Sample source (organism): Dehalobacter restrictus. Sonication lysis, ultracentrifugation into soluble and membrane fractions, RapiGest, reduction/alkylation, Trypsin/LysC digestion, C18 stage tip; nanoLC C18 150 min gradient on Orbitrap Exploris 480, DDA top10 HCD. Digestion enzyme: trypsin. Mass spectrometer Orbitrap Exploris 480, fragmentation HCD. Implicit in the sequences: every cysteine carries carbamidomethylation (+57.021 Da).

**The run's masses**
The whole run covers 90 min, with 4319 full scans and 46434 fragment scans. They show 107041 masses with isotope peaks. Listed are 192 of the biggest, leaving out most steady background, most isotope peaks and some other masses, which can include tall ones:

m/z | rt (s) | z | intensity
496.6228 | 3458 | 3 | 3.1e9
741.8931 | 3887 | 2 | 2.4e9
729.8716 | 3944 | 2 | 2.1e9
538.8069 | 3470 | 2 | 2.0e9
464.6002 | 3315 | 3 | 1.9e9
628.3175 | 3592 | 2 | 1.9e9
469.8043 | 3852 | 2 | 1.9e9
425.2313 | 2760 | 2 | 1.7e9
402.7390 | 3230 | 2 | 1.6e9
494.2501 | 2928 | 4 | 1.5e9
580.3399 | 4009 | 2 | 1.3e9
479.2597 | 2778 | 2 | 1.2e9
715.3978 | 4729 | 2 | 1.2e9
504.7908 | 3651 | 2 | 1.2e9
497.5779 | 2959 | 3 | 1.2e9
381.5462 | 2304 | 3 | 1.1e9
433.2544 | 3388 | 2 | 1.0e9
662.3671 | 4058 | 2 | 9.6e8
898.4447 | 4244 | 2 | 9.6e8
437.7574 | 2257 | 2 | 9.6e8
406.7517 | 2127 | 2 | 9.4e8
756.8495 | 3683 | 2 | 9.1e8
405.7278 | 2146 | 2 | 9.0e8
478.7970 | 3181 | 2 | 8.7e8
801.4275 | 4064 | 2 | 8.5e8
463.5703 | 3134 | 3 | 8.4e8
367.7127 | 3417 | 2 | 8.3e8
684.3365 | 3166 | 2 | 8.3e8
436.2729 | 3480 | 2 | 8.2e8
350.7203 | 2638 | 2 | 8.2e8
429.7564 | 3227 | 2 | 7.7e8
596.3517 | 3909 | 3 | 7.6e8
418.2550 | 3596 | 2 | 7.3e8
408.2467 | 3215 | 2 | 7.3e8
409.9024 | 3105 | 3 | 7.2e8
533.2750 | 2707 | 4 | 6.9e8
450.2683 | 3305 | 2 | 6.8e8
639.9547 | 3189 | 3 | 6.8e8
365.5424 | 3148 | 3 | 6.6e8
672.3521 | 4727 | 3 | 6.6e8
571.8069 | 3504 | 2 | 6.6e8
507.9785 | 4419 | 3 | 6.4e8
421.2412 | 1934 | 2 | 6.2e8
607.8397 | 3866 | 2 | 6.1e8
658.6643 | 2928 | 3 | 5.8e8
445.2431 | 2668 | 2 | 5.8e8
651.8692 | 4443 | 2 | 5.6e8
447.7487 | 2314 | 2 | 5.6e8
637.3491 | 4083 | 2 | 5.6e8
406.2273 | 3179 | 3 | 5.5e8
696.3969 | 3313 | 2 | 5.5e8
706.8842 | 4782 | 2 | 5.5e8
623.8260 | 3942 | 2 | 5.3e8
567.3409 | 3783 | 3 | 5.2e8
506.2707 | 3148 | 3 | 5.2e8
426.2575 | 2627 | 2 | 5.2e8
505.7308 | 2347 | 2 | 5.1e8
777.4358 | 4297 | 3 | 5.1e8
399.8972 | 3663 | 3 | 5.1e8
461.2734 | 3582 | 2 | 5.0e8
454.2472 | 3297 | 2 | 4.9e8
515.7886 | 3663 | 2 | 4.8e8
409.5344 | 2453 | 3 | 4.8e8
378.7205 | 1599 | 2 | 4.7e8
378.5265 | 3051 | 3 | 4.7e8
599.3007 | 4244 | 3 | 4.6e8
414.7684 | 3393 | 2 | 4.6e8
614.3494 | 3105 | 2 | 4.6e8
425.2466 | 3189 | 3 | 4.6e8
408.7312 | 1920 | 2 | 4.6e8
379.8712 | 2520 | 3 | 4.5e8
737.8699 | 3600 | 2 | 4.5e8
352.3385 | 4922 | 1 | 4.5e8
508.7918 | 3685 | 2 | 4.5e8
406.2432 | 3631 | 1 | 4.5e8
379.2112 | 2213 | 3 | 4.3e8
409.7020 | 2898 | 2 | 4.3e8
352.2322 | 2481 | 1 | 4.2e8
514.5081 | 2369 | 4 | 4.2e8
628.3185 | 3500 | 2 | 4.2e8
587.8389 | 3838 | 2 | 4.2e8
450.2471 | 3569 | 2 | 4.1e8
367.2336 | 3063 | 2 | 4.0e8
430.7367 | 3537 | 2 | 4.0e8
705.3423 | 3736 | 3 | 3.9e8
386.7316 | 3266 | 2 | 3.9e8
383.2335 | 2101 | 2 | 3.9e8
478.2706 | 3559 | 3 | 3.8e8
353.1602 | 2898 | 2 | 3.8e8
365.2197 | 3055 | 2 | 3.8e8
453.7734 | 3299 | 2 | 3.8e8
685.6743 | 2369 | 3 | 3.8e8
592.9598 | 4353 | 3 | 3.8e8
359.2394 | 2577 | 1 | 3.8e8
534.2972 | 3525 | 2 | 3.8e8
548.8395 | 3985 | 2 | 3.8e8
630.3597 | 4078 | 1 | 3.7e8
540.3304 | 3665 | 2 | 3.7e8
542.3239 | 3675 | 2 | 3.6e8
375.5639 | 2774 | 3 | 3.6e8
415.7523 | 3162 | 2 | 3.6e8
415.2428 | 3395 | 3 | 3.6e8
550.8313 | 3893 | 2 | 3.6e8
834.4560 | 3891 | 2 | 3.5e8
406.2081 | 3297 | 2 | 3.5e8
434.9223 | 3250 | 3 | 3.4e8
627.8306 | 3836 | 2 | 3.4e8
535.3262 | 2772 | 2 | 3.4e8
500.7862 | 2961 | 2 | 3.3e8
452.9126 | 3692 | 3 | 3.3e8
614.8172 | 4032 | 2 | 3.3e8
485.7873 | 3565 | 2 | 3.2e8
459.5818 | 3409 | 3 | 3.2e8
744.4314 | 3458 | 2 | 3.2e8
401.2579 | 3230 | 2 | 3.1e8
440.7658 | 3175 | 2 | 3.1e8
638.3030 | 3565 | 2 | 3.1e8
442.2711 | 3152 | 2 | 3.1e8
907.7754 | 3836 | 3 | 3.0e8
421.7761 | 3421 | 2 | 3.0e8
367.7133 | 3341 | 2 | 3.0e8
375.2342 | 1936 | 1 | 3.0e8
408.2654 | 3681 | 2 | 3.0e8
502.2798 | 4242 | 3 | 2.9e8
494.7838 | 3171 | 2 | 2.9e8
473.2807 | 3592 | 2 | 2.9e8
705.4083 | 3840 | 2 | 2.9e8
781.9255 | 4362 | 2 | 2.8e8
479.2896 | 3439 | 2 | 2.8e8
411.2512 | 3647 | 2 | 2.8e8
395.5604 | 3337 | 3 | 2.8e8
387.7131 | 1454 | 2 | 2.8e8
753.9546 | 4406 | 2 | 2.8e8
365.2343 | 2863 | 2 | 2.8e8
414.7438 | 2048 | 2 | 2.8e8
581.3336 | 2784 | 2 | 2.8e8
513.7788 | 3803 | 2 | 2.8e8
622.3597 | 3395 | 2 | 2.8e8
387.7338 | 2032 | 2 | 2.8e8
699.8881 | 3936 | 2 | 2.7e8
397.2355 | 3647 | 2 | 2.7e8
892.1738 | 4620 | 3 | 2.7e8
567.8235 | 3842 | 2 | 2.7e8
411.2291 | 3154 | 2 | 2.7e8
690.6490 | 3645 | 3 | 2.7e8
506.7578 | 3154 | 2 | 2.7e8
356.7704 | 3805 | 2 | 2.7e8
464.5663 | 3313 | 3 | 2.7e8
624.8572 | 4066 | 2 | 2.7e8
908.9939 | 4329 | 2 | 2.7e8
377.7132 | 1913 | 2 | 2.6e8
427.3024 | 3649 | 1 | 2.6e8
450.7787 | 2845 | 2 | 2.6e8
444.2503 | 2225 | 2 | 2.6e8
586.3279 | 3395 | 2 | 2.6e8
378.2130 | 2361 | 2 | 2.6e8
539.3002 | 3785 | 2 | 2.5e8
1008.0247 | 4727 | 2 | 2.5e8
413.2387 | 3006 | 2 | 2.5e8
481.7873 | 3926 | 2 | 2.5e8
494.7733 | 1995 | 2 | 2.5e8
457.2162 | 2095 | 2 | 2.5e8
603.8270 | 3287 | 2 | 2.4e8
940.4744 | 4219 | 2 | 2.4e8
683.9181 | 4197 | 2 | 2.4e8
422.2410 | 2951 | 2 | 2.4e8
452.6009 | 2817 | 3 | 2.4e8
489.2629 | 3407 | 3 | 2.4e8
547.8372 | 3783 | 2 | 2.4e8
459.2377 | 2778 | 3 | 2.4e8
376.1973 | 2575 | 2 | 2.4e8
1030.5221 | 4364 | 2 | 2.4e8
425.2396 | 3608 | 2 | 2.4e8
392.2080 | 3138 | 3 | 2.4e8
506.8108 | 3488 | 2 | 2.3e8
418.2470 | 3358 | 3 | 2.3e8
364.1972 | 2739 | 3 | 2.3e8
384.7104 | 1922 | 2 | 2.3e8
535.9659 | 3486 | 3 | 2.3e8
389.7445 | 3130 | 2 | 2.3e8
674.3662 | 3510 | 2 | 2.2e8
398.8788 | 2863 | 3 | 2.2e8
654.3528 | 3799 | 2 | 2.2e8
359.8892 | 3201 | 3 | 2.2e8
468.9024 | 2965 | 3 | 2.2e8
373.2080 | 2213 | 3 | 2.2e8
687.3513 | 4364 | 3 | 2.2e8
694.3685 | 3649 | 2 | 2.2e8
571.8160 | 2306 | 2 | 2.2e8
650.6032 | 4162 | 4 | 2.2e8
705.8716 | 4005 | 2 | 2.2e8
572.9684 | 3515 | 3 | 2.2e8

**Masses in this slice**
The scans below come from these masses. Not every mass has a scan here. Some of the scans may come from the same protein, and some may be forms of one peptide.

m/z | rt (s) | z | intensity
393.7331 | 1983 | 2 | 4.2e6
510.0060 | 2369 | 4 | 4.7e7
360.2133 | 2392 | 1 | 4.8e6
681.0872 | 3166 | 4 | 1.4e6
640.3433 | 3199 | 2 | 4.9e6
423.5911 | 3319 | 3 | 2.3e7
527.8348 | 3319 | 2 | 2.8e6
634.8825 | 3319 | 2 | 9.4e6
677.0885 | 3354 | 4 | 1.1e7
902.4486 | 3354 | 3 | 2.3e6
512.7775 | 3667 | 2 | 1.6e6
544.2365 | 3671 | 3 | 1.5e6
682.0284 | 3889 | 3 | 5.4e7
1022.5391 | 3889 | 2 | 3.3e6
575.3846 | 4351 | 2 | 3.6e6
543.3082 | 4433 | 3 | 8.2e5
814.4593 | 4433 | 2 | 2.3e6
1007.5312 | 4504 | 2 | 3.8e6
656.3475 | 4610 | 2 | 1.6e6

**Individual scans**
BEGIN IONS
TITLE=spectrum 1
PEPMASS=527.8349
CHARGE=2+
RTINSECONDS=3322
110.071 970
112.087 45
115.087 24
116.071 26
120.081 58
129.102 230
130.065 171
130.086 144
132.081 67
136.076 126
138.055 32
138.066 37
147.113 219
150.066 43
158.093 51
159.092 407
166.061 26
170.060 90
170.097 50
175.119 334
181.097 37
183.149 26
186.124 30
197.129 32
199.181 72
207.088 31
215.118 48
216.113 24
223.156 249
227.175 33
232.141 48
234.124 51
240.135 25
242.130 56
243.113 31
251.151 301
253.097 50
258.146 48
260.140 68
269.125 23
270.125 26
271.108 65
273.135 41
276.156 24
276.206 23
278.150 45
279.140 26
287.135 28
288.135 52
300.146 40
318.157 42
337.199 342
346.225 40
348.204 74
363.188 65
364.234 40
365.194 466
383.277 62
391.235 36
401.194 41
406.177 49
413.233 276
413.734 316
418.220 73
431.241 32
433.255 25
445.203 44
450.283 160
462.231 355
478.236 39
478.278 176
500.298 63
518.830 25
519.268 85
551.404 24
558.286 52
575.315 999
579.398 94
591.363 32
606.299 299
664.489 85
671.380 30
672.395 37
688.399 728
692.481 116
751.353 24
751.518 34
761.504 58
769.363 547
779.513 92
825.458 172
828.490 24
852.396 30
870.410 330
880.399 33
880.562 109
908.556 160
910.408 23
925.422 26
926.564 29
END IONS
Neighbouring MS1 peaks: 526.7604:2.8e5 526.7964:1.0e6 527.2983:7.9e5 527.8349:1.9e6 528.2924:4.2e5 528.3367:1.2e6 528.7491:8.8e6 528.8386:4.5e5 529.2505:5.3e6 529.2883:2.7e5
Sequence: LIRPVISEK
How sure: 0.75
Other candidates: -
Source protein: Large ribosomal subunit protein uL23 (rplW, A0A857DHD9), if the peptide is right
Fragment assignments: {"R-NH3 immonium": 112.087, "y1-H2O": 129.102, "y1-NH3": 130.086, "y1": 147.113, "a2": 199.181, "b2": 227.175, "y2-H2O": 258.146, "y2": 276.156, "y3": 363.188, "b3": 383.277, "precursor-H2O^2": 518.830, "a5": 551.404, "b5": 579.398, "a6": 664.489, "y6": 672.395, "b6": 692.481, "a7": 751.518, "b7-H2O": 761.504, "b7": 779.513, "y7": 828.490, "a8": 880.562, "b8": 908.556}

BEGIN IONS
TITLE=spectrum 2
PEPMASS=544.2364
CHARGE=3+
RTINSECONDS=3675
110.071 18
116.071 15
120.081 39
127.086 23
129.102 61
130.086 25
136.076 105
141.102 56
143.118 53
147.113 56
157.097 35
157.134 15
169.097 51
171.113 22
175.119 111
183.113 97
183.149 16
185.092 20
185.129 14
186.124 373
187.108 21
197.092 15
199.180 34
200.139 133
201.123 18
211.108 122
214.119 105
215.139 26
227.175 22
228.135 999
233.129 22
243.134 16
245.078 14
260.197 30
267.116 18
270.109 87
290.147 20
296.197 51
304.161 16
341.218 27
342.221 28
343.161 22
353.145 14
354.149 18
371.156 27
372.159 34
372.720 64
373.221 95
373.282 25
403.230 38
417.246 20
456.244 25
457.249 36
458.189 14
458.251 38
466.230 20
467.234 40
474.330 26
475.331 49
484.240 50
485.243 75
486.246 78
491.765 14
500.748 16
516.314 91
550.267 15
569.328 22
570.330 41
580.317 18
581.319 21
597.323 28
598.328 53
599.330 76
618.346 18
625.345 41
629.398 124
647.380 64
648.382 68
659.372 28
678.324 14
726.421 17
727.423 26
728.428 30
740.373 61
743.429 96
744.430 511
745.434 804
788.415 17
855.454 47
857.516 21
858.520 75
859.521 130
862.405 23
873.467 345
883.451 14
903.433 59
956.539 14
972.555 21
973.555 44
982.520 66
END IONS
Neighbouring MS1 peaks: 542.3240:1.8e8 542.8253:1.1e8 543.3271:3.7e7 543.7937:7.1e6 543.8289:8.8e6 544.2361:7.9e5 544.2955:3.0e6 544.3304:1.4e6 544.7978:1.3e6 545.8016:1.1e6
Sequence: no reliable match
Part of the spectrum fits: NVEDILLDR (2+, m/z 543.79): y1 175.119, b2 214.119, y2 290.147, b3 343.161, y3 403.230, b4 458.189, y4 516.314, y5 629.398, y6 744.430, y7 873.467

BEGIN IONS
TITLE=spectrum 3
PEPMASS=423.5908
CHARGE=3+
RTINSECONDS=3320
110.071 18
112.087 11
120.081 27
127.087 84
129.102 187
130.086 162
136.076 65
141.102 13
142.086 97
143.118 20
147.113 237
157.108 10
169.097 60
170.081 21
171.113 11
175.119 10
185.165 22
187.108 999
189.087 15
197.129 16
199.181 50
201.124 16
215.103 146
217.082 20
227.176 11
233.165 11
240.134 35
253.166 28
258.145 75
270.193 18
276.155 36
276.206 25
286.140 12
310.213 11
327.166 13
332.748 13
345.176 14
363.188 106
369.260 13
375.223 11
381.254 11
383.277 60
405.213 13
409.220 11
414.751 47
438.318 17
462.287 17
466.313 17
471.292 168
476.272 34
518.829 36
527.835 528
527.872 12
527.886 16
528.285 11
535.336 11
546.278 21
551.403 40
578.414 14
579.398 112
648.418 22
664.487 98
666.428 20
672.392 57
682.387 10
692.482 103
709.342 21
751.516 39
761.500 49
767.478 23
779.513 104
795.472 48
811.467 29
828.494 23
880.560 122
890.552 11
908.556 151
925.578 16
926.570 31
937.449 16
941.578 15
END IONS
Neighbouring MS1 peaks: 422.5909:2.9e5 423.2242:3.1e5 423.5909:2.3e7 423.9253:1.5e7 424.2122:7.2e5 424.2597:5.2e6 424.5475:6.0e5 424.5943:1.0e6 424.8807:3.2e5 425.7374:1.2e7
Sequence: DVLIRPVISEK
How sure: 0.99
Other candidates: -
Source protein: Large ribosomal subunit protein uL23 (rplW, A0A857DHD9)
Fragment assignments: {"R-NH3 immonium": 112.087, "y1-H2O": 129.102, "y1-NH3": 130.086, "y1": 147.113, "a2": 187.108, "internal SE-CO": 189.087, "internal PV": 197.129, "internal LI-CO": 199.181, "internal IS": 201.124, "b2": 215.103, "internal SE": 217.082, "internal LI": 227.176, "y2-H2O": 258.145, "internal IR": 270.193, "y2": 276.155, "internal PVI": 310.213, "y3-H2O": 345.176, "y3": 363.188, "internal LIR": 383.277, "y7^2": 414.751, "y8-H2O^2": 462.287, "internal IRPV": 466.313, "y8^2": 471.292, "y4": 476.272, "y9-H2O^2": 518.829, "y9^2": 527.835, "y6": 672.392, "y7-NH3": 811.467, "y7": 828.494, "y8": 941.578}
Likely co-fragmented peptide: YGIDLYHAYR (3+, m/z 424.21): y1 175.119, y3 409.220, y4 546.278, y5 709.342, y7 937.449

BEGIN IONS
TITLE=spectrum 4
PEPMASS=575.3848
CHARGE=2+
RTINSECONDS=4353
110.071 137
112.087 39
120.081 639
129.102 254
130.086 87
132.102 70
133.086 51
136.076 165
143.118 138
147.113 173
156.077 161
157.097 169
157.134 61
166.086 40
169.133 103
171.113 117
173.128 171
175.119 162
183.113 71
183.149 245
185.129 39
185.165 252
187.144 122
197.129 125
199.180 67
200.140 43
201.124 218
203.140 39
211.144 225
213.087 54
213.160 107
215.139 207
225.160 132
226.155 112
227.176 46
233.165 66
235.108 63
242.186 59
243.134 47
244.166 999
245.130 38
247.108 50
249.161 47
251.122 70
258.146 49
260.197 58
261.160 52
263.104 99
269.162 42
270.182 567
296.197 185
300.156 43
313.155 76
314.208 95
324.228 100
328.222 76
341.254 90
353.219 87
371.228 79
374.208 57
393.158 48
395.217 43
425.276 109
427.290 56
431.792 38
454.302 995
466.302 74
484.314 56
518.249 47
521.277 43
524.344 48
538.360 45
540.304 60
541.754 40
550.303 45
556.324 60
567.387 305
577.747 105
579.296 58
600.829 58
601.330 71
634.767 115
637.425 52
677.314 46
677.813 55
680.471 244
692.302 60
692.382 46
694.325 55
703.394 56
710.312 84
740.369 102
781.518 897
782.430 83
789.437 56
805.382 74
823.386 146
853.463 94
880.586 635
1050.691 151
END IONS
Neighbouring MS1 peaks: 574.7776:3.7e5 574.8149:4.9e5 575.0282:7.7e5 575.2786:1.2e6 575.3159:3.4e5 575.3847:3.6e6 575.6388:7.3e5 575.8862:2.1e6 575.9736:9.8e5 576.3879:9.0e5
Sequence: VGIVTLLPLPK
How sure: 0.99
Other candidates: -
Source protein: Glycosyltransferase (GQ588_13340, A0A857DM77)
Fragment assignments: {"a2": 129.102, "y1-NH3": 130.086, "internal GI-CO": 143.118, "y1": 147.113, "b2": 157.097, "internal GI": 171.113, "internal VT-CO": 173.128, "internal VT-H2O": 183.113, "internal LP-CO": 183.149, "internal IV-CO": 185.165, "internal TL-CO": 187.144, "internal TL-H2O": 197.129, "internal LL-CO": 199.180, "internal VT": 201.124, "internal LP": 211.144, "internal IV": 213.160, "internal TL": 215.139, "y2-H2O": 226.155, "internal LL": 227.176, "a3": 242.186, "y2": 244.166, "b3": 270.182, "internal IVT-H2O": 296.197, "internal IVT": 314.208, "internal LLP": 324.228, "internal TLL": 328.222, "internal GIVT": 371.228, "internal TLLP": 425.276, "internal IVTL": 427.290, "y8-H2O^2": 431.792, "y4": 454.302, "y5": 567.387, "y6": 680.471, "y7": 781.518, "y8": 880.586, "y10": 1050.691}

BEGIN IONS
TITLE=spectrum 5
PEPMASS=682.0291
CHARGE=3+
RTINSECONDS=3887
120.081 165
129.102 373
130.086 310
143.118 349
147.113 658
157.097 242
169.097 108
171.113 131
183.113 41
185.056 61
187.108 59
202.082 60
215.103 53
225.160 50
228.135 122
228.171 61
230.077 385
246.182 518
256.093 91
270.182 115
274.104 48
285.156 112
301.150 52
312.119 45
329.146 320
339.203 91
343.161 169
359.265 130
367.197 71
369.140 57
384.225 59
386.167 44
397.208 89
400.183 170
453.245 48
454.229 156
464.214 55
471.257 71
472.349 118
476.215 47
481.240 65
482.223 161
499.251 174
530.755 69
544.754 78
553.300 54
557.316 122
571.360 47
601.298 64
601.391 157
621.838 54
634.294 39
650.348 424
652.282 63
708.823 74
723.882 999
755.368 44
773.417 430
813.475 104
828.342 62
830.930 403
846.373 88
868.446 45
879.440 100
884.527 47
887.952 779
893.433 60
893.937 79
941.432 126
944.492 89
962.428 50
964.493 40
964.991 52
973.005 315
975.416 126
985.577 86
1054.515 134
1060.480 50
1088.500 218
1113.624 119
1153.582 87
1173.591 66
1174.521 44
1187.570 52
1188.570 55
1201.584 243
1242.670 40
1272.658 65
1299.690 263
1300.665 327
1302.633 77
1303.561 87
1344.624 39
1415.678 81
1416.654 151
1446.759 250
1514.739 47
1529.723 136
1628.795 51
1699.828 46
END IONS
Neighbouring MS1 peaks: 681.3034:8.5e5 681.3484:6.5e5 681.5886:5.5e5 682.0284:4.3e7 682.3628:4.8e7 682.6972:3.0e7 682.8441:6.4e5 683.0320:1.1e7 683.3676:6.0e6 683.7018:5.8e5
Sequence: unknown

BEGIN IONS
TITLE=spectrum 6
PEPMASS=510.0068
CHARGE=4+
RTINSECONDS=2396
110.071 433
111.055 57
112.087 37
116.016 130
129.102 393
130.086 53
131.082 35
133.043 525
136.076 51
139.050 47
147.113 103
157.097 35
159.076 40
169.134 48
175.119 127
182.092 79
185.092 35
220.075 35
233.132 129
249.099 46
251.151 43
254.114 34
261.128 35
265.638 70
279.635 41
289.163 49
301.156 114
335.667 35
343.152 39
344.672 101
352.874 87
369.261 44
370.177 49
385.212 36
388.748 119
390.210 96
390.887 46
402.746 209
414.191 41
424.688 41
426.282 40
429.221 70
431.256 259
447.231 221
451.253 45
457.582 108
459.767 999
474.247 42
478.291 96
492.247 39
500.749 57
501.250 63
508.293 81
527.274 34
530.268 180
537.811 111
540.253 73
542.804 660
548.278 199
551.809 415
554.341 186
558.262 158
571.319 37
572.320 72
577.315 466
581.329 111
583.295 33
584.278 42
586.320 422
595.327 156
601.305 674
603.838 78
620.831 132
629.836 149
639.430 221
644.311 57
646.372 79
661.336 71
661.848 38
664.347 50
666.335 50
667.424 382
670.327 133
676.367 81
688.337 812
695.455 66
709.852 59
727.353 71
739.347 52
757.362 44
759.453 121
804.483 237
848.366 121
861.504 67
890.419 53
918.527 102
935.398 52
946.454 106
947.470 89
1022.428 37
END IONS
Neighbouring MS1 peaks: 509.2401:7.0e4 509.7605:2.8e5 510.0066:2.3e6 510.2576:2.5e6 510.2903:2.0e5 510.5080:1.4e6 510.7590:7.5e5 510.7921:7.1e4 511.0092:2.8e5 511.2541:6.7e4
Sequence: no confident match

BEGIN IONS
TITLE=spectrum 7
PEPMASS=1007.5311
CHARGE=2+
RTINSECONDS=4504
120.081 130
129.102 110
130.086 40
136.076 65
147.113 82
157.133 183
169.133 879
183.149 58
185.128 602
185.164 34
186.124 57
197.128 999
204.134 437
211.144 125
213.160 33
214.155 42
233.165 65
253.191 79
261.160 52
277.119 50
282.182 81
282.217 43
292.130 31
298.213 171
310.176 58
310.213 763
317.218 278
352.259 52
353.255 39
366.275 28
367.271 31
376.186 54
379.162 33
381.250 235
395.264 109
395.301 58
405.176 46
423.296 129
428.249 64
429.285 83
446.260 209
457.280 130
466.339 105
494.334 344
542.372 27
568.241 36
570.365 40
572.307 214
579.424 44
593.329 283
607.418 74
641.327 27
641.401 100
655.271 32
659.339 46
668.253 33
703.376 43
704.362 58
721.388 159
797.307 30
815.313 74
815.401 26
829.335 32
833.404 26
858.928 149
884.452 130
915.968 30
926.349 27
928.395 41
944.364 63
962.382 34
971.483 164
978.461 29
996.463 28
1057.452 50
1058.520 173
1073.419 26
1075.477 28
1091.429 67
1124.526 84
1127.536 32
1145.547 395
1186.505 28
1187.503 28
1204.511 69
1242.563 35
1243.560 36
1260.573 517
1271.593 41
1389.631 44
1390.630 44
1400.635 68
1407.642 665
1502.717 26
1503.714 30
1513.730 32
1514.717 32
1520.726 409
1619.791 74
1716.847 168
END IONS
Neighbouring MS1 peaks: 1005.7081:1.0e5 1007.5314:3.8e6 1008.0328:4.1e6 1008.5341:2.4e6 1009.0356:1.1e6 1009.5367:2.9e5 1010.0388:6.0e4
Sequence: LALPVLFDSSSYQFEIGK
How sure: 0.99
Other candidates: -
Source protein: Transketolase family protein (GQ588_14210, A0A857DK10)
Fragment assignments: {"F immonium": 120.081, "y1-H2O": 129.102, "y1-NH3": 130.086, "Y immonium": 136.076, "y1": 147.113, "a2": 157.133, "internal PV-CO": 169.133, "internal LP-CO": 183.149, "b2": 185.128, "internal VL-CO": 185.164, "y2-H2O": 186.124, "internal PV": 197.128, "y2": 204.134, "internal LP": 211.144, "internal VL": 213.160, "internal LF-CO": 233.165, "internal LF": 261.160, "internal FE": 277.119, "internal ALP": 282.182, "internal YQ": 292.130, "b3": 298.213, "internal LPV": 310.213, "y3": 317.218, "a4": 367.271, "internal LFD": 376.186, "internal SYQ": 379.162, "internal ALPV": 381.250, "b4": 395.264, "internal QFE": 405.176, "internal LPVL": 423.296, "y4-H2O": 428.249, "y4": 446.260, "internal PVLF": 457.280, "a5": 466.339, "b5": 494.334, "internal YQFE": 568.241, "internal PVLFD": 572.307, "a6": 579.424, "y5": 593.329, "b6": 607.418, "internal PVLFDS": 659.339, "y6-H2O": 703.376, "y6-NH3": 704.362, "y6": 721.388, "y15^2": 858.928, "y7": 884.452, "y8": 971.483, "y9": 1058.520, "y10-H2O": 1127.536, "y10": 1145.547, "y11-H2O": 1242.563, "y11-H2O+i": 1243.560, "y11": 1260.573, "y12-H2O": 1389.631, "y12-H2O+i": 1390.630, "y12": 1407.642, "y13-H2O": 1502.717, "y13-H2O+i": 1503.714, "y13": 1520.726, "y14": 1619.791, "y15": 1716.847}

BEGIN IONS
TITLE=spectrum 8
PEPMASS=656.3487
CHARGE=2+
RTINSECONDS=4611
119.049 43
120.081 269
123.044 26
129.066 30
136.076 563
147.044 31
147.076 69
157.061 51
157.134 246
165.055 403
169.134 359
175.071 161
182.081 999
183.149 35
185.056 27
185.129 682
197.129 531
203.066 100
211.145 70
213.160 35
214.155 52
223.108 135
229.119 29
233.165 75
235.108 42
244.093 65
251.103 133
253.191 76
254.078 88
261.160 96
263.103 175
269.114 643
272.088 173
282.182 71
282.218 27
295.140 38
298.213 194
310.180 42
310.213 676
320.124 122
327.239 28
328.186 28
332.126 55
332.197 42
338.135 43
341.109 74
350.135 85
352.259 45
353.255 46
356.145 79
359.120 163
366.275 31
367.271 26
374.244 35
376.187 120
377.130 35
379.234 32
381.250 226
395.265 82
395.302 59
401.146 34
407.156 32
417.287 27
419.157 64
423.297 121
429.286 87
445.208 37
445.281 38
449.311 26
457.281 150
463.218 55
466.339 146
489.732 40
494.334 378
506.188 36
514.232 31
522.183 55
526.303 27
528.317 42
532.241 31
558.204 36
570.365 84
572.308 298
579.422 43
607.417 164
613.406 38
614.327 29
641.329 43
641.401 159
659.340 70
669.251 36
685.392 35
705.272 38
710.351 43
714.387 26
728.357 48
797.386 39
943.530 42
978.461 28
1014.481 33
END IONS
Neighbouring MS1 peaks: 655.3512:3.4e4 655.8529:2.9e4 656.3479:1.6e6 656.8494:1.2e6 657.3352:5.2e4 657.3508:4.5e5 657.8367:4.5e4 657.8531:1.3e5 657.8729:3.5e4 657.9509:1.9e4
Relative to scan 7, this peptide measures about 702.36 Da lighter. Recurring here: that scan's b2, b3, b4, b5 and b6. Moved by the same mass: scan 7's y7 to 182.081 (y1 here), y8 to 269.114 (y2 here), y9 to 356.145 (y3 here), y11 to 558.204 (y5 here), y12 to 705.272 (y6 here).
Sequence: LALPVLFDSSSY
How sure: 0.99
Other candidates: -
Source protein: Transketolase family protein (GQ588_14210, A0A857DK10)
Fragment assignments: {"F immonium": 120.081, "Y immonium": 136.076, "a2": 157.134, "y1": 182.081, "b2": 185.129, "y2-H2O": 251.103, "y2": 269.114, "internal ALP": 282.182, "b3": 298.213, "internal LPV": 310.213, "internal FDS-H2O": 332.126, "y3-H2O": 338.135, "internal FDS": 350.135, "y3": 356.145, "a4": 367.271, "internal LFD": 376.187, "internal DSSS": 377.130, "internal ALPV": 381.250, "b4": 395.265, "internal LPVL": 423.297, "internal PVLF": 457.281, "internal LFDS": 463.218, "a5": 466.339, "b5": 494.334, "y5": 558.204, "internal PVLFD": 572.308, "a6": 579.422, "b6": 607.417, "internal PVLFDS": 659.340, "y6": 705.272, "y9": 1014.481}

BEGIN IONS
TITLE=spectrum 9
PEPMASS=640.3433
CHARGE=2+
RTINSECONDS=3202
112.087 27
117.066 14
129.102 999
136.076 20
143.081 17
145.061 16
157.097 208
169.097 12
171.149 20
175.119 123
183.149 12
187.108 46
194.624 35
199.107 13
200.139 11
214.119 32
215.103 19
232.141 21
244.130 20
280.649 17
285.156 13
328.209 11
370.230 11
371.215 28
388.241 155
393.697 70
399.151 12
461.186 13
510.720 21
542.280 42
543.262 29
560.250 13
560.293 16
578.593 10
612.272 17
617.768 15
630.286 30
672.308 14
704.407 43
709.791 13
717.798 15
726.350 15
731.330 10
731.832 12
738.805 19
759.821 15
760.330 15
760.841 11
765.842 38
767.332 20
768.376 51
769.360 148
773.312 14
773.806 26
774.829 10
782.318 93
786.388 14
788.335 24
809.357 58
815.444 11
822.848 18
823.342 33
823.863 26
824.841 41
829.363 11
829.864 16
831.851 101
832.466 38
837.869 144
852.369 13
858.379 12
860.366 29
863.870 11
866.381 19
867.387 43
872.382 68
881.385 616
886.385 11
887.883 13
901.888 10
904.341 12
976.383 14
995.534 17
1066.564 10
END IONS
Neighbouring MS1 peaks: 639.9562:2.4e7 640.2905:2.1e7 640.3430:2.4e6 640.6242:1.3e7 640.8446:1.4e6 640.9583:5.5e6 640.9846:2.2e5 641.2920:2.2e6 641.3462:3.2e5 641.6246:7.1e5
Sequence: AAAAYQGPVYIR
How sure: 0.80
Other candidates: -
Source protein: Transketolase family protein (GQ588_14210, A0A857DK10), if the peptide is right
Fragment assignments: {"R-NH3 immonium": 112.087, "Y immonium": 136.076, "b2": 143.081, "y1": 175.119, "b3": 214.119, "b4": 285.156, "y6": 704.407, "y7-NH3": 815.444, "y7": 832.466, "y8": 995.534, "y9": 1066.564}

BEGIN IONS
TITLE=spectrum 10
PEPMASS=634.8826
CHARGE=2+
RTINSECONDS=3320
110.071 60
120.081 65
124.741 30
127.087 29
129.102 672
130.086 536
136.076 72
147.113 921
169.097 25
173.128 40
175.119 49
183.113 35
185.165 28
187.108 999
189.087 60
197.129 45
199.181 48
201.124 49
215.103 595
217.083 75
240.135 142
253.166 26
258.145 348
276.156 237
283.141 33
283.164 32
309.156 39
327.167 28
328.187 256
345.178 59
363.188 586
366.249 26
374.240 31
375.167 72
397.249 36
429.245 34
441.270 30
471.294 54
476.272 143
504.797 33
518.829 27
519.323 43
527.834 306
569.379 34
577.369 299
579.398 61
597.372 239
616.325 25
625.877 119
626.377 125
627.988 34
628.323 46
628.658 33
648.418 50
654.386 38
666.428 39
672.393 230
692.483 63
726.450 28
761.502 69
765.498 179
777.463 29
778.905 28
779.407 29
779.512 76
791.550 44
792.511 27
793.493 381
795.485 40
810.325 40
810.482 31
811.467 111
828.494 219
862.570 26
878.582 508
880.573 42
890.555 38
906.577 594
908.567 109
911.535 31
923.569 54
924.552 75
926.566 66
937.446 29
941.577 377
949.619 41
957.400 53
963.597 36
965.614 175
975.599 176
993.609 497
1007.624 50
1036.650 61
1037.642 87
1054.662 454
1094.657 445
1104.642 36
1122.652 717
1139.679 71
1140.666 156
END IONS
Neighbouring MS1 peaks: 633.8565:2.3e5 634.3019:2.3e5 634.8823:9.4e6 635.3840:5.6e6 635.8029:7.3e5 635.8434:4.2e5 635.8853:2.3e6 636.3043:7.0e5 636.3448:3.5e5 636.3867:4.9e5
Same neutral mass as scan 3, in a different charge state and at about the same time. Shared peaks include scan 3's y2, y3, y4, y6, y7, y8, y8^2 and y9^2.
Sequence: DVLIRPVISEK
How sure: 0.99
Other candidates: -
Source protein: Large ribosomal subunit protein uL23 (rplW, A0A857DHD9)
Fragment assignments: {"y1-H2O": 129.102, "y1-NH3": 130.086, "y1": 147.113, "internal IS-CO": 173.128, "internal IS-H2O": 183.113, "a2": 187.108, "internal SE-CO": 189.087, "internal PV": 197.129, "internal IS": 201.124, "b2": 215.103, "internal SE": 217.083, "y2-H2O": 258.145, "y2": 276.156, "b3": 328.187, "y3-H2O": 345.178, "y3": 363.188, "b7^2": 397.249, "b4": 441.270, "y8^2": 471.294, "y4": 476.272, "y9-H2O^2": 518.829, "y9-NH3^2": 519.323, "y9^2": 527.834, "a5": 569.379, "y10^2": 577.369, "b5": 597.372, "precursor-H2O^2": 625.877, "precursor-H2O^2+i": 626.377, "y6-H2O": 654.386, "y6": 672.393, "a7": 765.498, "b7": 793.493, "y7-H2O": 810.482, "y7-NH3": 811.467, "y7": 828.494, "a8": 878.582, "b8": 906.577, "y8-H2O": 923.569, "y8-NH3": 924.552, "y8": 941.577, "a9": 965.614, "b9-H2O": 975.599, "b9": 993.609, "y9-H2O": 1036.650, "y9-NH3": 1037.642, "y9": 1054.662, "a10": 1094.657, "b10-H2O": 1104.642, "b10": 1122.652}

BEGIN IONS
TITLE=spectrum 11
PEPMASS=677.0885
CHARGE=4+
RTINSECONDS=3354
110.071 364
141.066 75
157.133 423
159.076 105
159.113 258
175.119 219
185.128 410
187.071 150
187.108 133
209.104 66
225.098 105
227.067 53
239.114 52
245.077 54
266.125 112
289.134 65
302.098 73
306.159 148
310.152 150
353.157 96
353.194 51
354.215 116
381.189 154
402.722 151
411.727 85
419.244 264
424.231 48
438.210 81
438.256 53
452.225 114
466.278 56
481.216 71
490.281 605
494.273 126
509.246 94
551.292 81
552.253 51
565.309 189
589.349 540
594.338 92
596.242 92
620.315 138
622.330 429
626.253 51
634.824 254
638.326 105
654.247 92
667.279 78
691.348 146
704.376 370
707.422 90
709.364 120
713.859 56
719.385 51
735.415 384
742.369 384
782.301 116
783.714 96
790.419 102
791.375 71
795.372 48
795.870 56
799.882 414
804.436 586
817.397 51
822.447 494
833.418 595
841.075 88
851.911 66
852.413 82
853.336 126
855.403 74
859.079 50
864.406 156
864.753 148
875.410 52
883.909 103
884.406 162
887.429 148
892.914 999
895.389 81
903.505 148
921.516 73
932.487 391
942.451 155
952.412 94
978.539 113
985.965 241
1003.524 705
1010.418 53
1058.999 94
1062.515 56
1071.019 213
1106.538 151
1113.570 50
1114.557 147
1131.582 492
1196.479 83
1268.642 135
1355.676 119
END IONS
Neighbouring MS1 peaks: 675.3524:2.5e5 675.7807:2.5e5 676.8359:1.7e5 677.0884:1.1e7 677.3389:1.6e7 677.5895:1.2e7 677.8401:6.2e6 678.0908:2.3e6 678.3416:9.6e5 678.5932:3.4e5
Sequence: IAATHAGISVGEDGASHQAVEDVALMR
How sure: 0.99
Other candidates: -
Source protein: Transketolase family protein (GQ588_14210, A0A857DK10)
Fragment assignments: {"H immonium": 110.071, "internal AS-H2O": 141.066, "a2": 157.133, "internal AS": 159.076, "internal SV-CO": 159.113, "y1": 175.119, "b2": 185.128, "internal GE": 187.071, "internal SV": 187.108, "internal HA": 209.104, "internal SH": 225.098, "internal ED-H2O": 227.067, "internal TH": 239.114, "internal ED": 245.077, "internal HQ": 266.125, "y2-NH3": 289.134, "internal GED": 302.098, "y2": 306.159, "internal ATH": 310.152, "internal SHQ": 353.157, "internal AATH": 381.189, "b9-H2O^2": 402.722, "b9^2": 411.727, "y3": 419.244, "a5": 466.278, "y4": 490.281, "b5": 494.273, "b6": 565.309, "y5": 589.349, "a7": 594.338, "b7": 622.330, "y11^2": 634.824, "y6": 704.376, "a8": 707.422, "y13^2": 713.859, "b8": 735.415, "y14^2": 742.369, "y23^3": 783.714, "y15-NH3^2": 791.375, "y15^2": 799.882, "b9-H2O": 804.436, "y24^3": 817.397, "b9": 822.447, "y7": 833.418, "y25^3": 841.075, "b18^2": 851.911, "b18^2+i": 852.413, "y16-H2O^2": 855.403, "y16^2": 864.406, "y26^3": 864.753, "y17-H2O^2": 883.909, "y17-NH3^2": 884.406, "b19^2": 887.429, "y17^2": 892.914, "b10-H2O": 903.505, "b10": 921.516, "y8": 932.487, "y18^2": 942.451, "b11": 978.539, "y19^2": 985.965, "y9": 1003.524, "b22^2": 1058.999, "y21^2": 1071.019, "y22^2": 1106.538, "y10-H2O": 1113.570, "y10-NH3": 1114.557, "y10": 1131.582, "y11": 1268.642, "y12": 1355.676}

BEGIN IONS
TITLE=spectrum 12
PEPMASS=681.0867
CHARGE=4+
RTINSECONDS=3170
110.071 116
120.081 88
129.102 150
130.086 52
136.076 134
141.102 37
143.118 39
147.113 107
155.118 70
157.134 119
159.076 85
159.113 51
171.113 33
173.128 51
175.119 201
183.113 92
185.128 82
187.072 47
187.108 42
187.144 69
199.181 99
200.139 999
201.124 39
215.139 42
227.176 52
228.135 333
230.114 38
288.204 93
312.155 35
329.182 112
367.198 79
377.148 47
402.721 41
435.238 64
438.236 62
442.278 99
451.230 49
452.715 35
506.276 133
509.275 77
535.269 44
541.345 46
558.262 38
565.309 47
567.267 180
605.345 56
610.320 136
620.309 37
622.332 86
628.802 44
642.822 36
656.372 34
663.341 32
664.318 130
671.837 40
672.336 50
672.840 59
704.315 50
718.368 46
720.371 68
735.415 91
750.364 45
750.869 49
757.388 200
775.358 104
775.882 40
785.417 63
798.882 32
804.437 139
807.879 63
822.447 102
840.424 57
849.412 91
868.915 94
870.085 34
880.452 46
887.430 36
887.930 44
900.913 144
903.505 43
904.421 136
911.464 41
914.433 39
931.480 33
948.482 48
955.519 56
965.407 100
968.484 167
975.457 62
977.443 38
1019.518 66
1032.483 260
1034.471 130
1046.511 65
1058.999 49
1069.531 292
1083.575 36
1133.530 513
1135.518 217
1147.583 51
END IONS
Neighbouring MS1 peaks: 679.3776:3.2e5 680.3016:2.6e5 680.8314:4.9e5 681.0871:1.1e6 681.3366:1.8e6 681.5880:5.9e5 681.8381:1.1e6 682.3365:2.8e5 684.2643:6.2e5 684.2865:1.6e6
Compared with scan 11, the neutral mass is about 15.99 Da heavier. The peaks in common include that scan's b2, b6, b7, b8, b9, b19^2, b22^2 and y1. Shifted by that mass: scan 11's y3 to 435.238, y4 to 506.276, y5 to 605.345, y6 to 720.371, y7 to 849.412.
Sequence: IAATHAGISVGEDGASHQAVEDVALM(ox)R
How sure: 0.99
Other candidates: -
Source protein: Transketolase family protein (GQ588_14210, A0A857DK10)
Fragment assignments: {"H immonium": 110.071, "a2": 157.134, "y1": 175.119, "b2": 185.128, "internal AGIS": 329.182, "b9-H2O^2": 402.721, "y3": 435.238, "y4-CH4SO": 442.278, "y4": 506.276, "y5-CH4SO": 541.345, "b6": 565.309, "y5": 605.345, "b7": 622.332, "y11^2": 642.822, "y6-CH4SO": 656.372, "y14-CH4SO^2": 718.368, "y6": 720.371, "b8": 735.415, "y14^2": 750.364, "y14^2+i": 750.869, "y15-CH4SO^2": 775.882, "y7-CH4SO": 785.417, "y15-H2O^2": 798.882, "b9-H2O": 804.437, "y15^2": 807.879, "b9": 822.447, "y7": 849.412, "y17-CH4SO^2": 868.915, "y26^3": 870.085, "b19^2": 887.430, "b19^2+i": 887.930, "y17^2": 900.913, "b10-H2O": 903.505, "y8": 948.482, "y9-CH4SO": 955.519, "y9": 1019.518, "b22^2": 1058.999, "y10-CH4SO": 1083.575, "y10": 1147.583}

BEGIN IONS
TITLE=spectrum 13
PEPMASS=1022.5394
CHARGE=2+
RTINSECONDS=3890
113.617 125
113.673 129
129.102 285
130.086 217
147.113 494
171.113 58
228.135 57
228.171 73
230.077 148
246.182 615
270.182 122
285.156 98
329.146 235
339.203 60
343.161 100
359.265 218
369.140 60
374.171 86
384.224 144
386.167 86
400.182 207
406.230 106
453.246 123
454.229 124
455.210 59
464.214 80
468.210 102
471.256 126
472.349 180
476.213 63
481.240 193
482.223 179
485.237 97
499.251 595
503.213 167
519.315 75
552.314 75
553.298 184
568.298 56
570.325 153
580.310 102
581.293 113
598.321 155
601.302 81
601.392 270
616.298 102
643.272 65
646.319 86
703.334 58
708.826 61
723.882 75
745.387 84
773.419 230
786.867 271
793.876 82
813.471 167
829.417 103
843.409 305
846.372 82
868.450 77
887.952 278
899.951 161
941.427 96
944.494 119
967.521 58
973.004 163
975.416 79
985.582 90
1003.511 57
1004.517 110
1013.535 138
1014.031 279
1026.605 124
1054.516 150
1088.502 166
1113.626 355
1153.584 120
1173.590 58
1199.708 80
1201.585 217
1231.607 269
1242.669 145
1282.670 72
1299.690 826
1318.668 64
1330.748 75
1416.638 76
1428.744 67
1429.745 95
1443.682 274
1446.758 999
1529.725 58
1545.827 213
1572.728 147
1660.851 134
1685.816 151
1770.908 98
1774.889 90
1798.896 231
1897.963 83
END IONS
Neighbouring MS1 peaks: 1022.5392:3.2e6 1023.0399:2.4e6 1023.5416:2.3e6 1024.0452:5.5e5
Sequence: no peptide assigned

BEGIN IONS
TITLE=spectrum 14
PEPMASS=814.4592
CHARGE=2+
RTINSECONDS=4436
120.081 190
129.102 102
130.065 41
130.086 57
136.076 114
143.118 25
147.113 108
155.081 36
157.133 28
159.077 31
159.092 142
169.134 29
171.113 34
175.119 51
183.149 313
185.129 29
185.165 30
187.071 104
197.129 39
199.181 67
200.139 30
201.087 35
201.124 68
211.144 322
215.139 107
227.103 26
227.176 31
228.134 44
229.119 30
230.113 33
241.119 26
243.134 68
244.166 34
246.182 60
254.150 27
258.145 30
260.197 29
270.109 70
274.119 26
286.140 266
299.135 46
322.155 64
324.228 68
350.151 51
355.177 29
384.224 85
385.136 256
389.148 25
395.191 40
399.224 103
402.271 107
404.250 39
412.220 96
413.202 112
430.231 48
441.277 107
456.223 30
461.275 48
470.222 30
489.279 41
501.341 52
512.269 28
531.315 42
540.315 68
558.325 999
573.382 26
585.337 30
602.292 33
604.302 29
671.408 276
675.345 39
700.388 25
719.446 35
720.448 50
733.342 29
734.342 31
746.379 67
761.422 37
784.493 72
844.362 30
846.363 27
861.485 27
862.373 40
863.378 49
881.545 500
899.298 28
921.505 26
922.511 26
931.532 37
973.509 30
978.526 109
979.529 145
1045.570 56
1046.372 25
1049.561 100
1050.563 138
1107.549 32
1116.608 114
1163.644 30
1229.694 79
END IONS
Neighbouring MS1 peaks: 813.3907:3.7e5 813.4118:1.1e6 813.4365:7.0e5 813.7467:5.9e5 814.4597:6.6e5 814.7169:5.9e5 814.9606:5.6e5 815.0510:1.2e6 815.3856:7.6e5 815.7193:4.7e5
Sequence: DAVIIANGLMVAEALK
How sure: 0.90
Other candidates: -
Source protein: Transketolase family protein (GQ588_14210, A0A857DK10)
Fragment assignments: {"y1-H2O": 129.102, "y1-NH3": 130.086, "y1": 147.113, "a2": 159.077, "b2": 187.071, "a3": 258.145, "y2": 260.197, "b3": 286.140, "b4": 399.224, "y5": 531.315, "y7": 761.422, "y9": 931.532, "y10": 1045.570, "y11": 1116.608, "y12": 1229.694}

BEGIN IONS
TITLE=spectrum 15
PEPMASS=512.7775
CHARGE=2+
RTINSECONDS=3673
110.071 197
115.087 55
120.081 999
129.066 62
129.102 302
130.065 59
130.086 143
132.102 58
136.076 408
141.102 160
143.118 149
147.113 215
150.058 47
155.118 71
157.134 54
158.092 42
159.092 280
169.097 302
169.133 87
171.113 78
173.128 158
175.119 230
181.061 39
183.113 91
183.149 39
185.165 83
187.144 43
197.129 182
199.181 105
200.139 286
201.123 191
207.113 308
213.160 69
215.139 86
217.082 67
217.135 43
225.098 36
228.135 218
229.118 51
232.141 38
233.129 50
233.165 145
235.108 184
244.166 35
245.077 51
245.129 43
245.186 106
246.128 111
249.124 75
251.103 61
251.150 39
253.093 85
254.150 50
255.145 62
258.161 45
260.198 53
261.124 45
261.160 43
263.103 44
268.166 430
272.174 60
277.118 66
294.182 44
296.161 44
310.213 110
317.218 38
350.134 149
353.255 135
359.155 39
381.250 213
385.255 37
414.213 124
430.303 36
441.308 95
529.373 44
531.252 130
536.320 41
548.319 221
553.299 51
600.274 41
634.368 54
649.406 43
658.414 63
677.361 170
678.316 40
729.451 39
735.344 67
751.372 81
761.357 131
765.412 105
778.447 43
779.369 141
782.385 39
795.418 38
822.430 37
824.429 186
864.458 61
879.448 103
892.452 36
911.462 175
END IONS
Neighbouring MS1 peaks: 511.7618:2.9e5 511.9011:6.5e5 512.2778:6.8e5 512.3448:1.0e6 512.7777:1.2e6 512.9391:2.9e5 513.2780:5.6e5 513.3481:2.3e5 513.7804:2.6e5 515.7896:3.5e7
Sequence: LSFEYLPR
How sure: 0.99
Other candidates: -
Source protein: Iron-containing alcohol dehydrogenase (GQ588_05000, A0A857DHD7)
Fragment assignments: {"F immonium": 120.081, "Y immonium": 136.076, "y1-NH3": 158.092, "a2": 173.128, "y1": 175.119, "b2-H2O": 183.113, "b2": 201.123, "y2-NH3": 255.145, "y2": 272.174, "y3": 385.255, "y4": 548.319, "y5": 677.361, "y6": 824.429, "y7": 911.462}
Likely co-fragmented peptide: CIASILGGMAYRPK (3+, m/z 512.94): y1 147.113, y2 244.166, y5 634.368, y6 765.412, y7 822.430, y8 879.448

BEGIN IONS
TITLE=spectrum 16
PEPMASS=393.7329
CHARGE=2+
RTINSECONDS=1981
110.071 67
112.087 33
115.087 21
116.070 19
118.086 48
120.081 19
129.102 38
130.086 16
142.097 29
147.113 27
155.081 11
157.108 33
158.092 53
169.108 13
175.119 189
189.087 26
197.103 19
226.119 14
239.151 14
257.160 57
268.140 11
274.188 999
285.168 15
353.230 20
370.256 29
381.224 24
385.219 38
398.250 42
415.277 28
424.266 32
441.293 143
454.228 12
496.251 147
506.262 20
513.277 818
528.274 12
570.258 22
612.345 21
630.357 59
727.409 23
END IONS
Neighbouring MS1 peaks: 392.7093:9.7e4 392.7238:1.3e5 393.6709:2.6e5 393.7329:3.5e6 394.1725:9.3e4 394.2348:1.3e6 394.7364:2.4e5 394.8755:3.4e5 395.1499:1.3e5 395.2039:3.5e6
Sequence: RGAIDVR
How sure: 0.98
Other candidates: -
Fragment assignments: {"R-NH3 immonium": 112.087, "y1-H2O": 157.108, "y1-NH3": 158.092, "y1": 175.119, "b2-NH3": 197.103, "y2-NH3": 257.160, "b3-NH3": 268.140, "y2": 274.188, "b3": 285.168, "a4": 370.256, "b4-NH3": 381.224, "precursor-NH3^2": 385.219, "b4": 398.250, "b5-NH3": 496.251, "b5": 513.277, "b6": 612.345, "y6": 630.357}

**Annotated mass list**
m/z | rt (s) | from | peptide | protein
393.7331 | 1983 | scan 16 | RGAIDVR | -
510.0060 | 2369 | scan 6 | no label | -
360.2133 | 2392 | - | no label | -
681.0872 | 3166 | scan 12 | IAATHAGISVGEDGASHQAVEDVALM(ox)R | Transketolase family protein (A0A857DK10)
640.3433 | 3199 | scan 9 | AAAAYQGPVYIR (uncertain) | Transketolase family protein (A0A857DK10), if the peptide is right
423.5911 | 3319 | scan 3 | DVLIRPVISEK | rplW
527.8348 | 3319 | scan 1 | LIRPVISEK (uncertain) | rplW, if the peptide is right
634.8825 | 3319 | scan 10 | DVLIRPVISEK | rplW
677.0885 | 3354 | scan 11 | IAATHAGISVGEDGASHQAVEDVALMR | Transketolase family protein (A0A857DK10)
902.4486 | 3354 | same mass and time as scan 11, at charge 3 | IAATHAGISVGEDGASHQAVEDVALMR | Transketolase family protein (A0A857DK10)
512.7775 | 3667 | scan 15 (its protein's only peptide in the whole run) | LSFEYLPR | Iron-containing alcohol dehydrogenase (A0A857DHD7) (rests on one peptide)
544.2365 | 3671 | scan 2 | no label | -
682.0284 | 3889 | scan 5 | no label | -
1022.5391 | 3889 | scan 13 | no label | -
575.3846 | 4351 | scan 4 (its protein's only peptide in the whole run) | VGIVTLLPLPK | Glycosyltransferase (A0A857DM77) (rests on one peptide)
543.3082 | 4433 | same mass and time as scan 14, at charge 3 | DAVIIANGLMVAEALK | Transketolase family protein (A0A857DK10)
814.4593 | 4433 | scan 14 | DAVIIANGLMVAEALK | Transketolase family protein (A0A857DK10)
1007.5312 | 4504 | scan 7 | LALPVLFDSSSYQFEIGK | Transketolase family protein (A0A857DK10)
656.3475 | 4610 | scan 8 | LALPVLFDSSSY | Transketolase family protein (A0A857DK10)

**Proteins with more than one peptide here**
- Scans 7, 8, 11, 12 and 14: 4 peptides of Transketolase family protein (GQ588_14210, A0A857DK10). These scans cover residues 111-137, 174-191 and 200-215 of its 321 residues. Scan 9 may belong here too.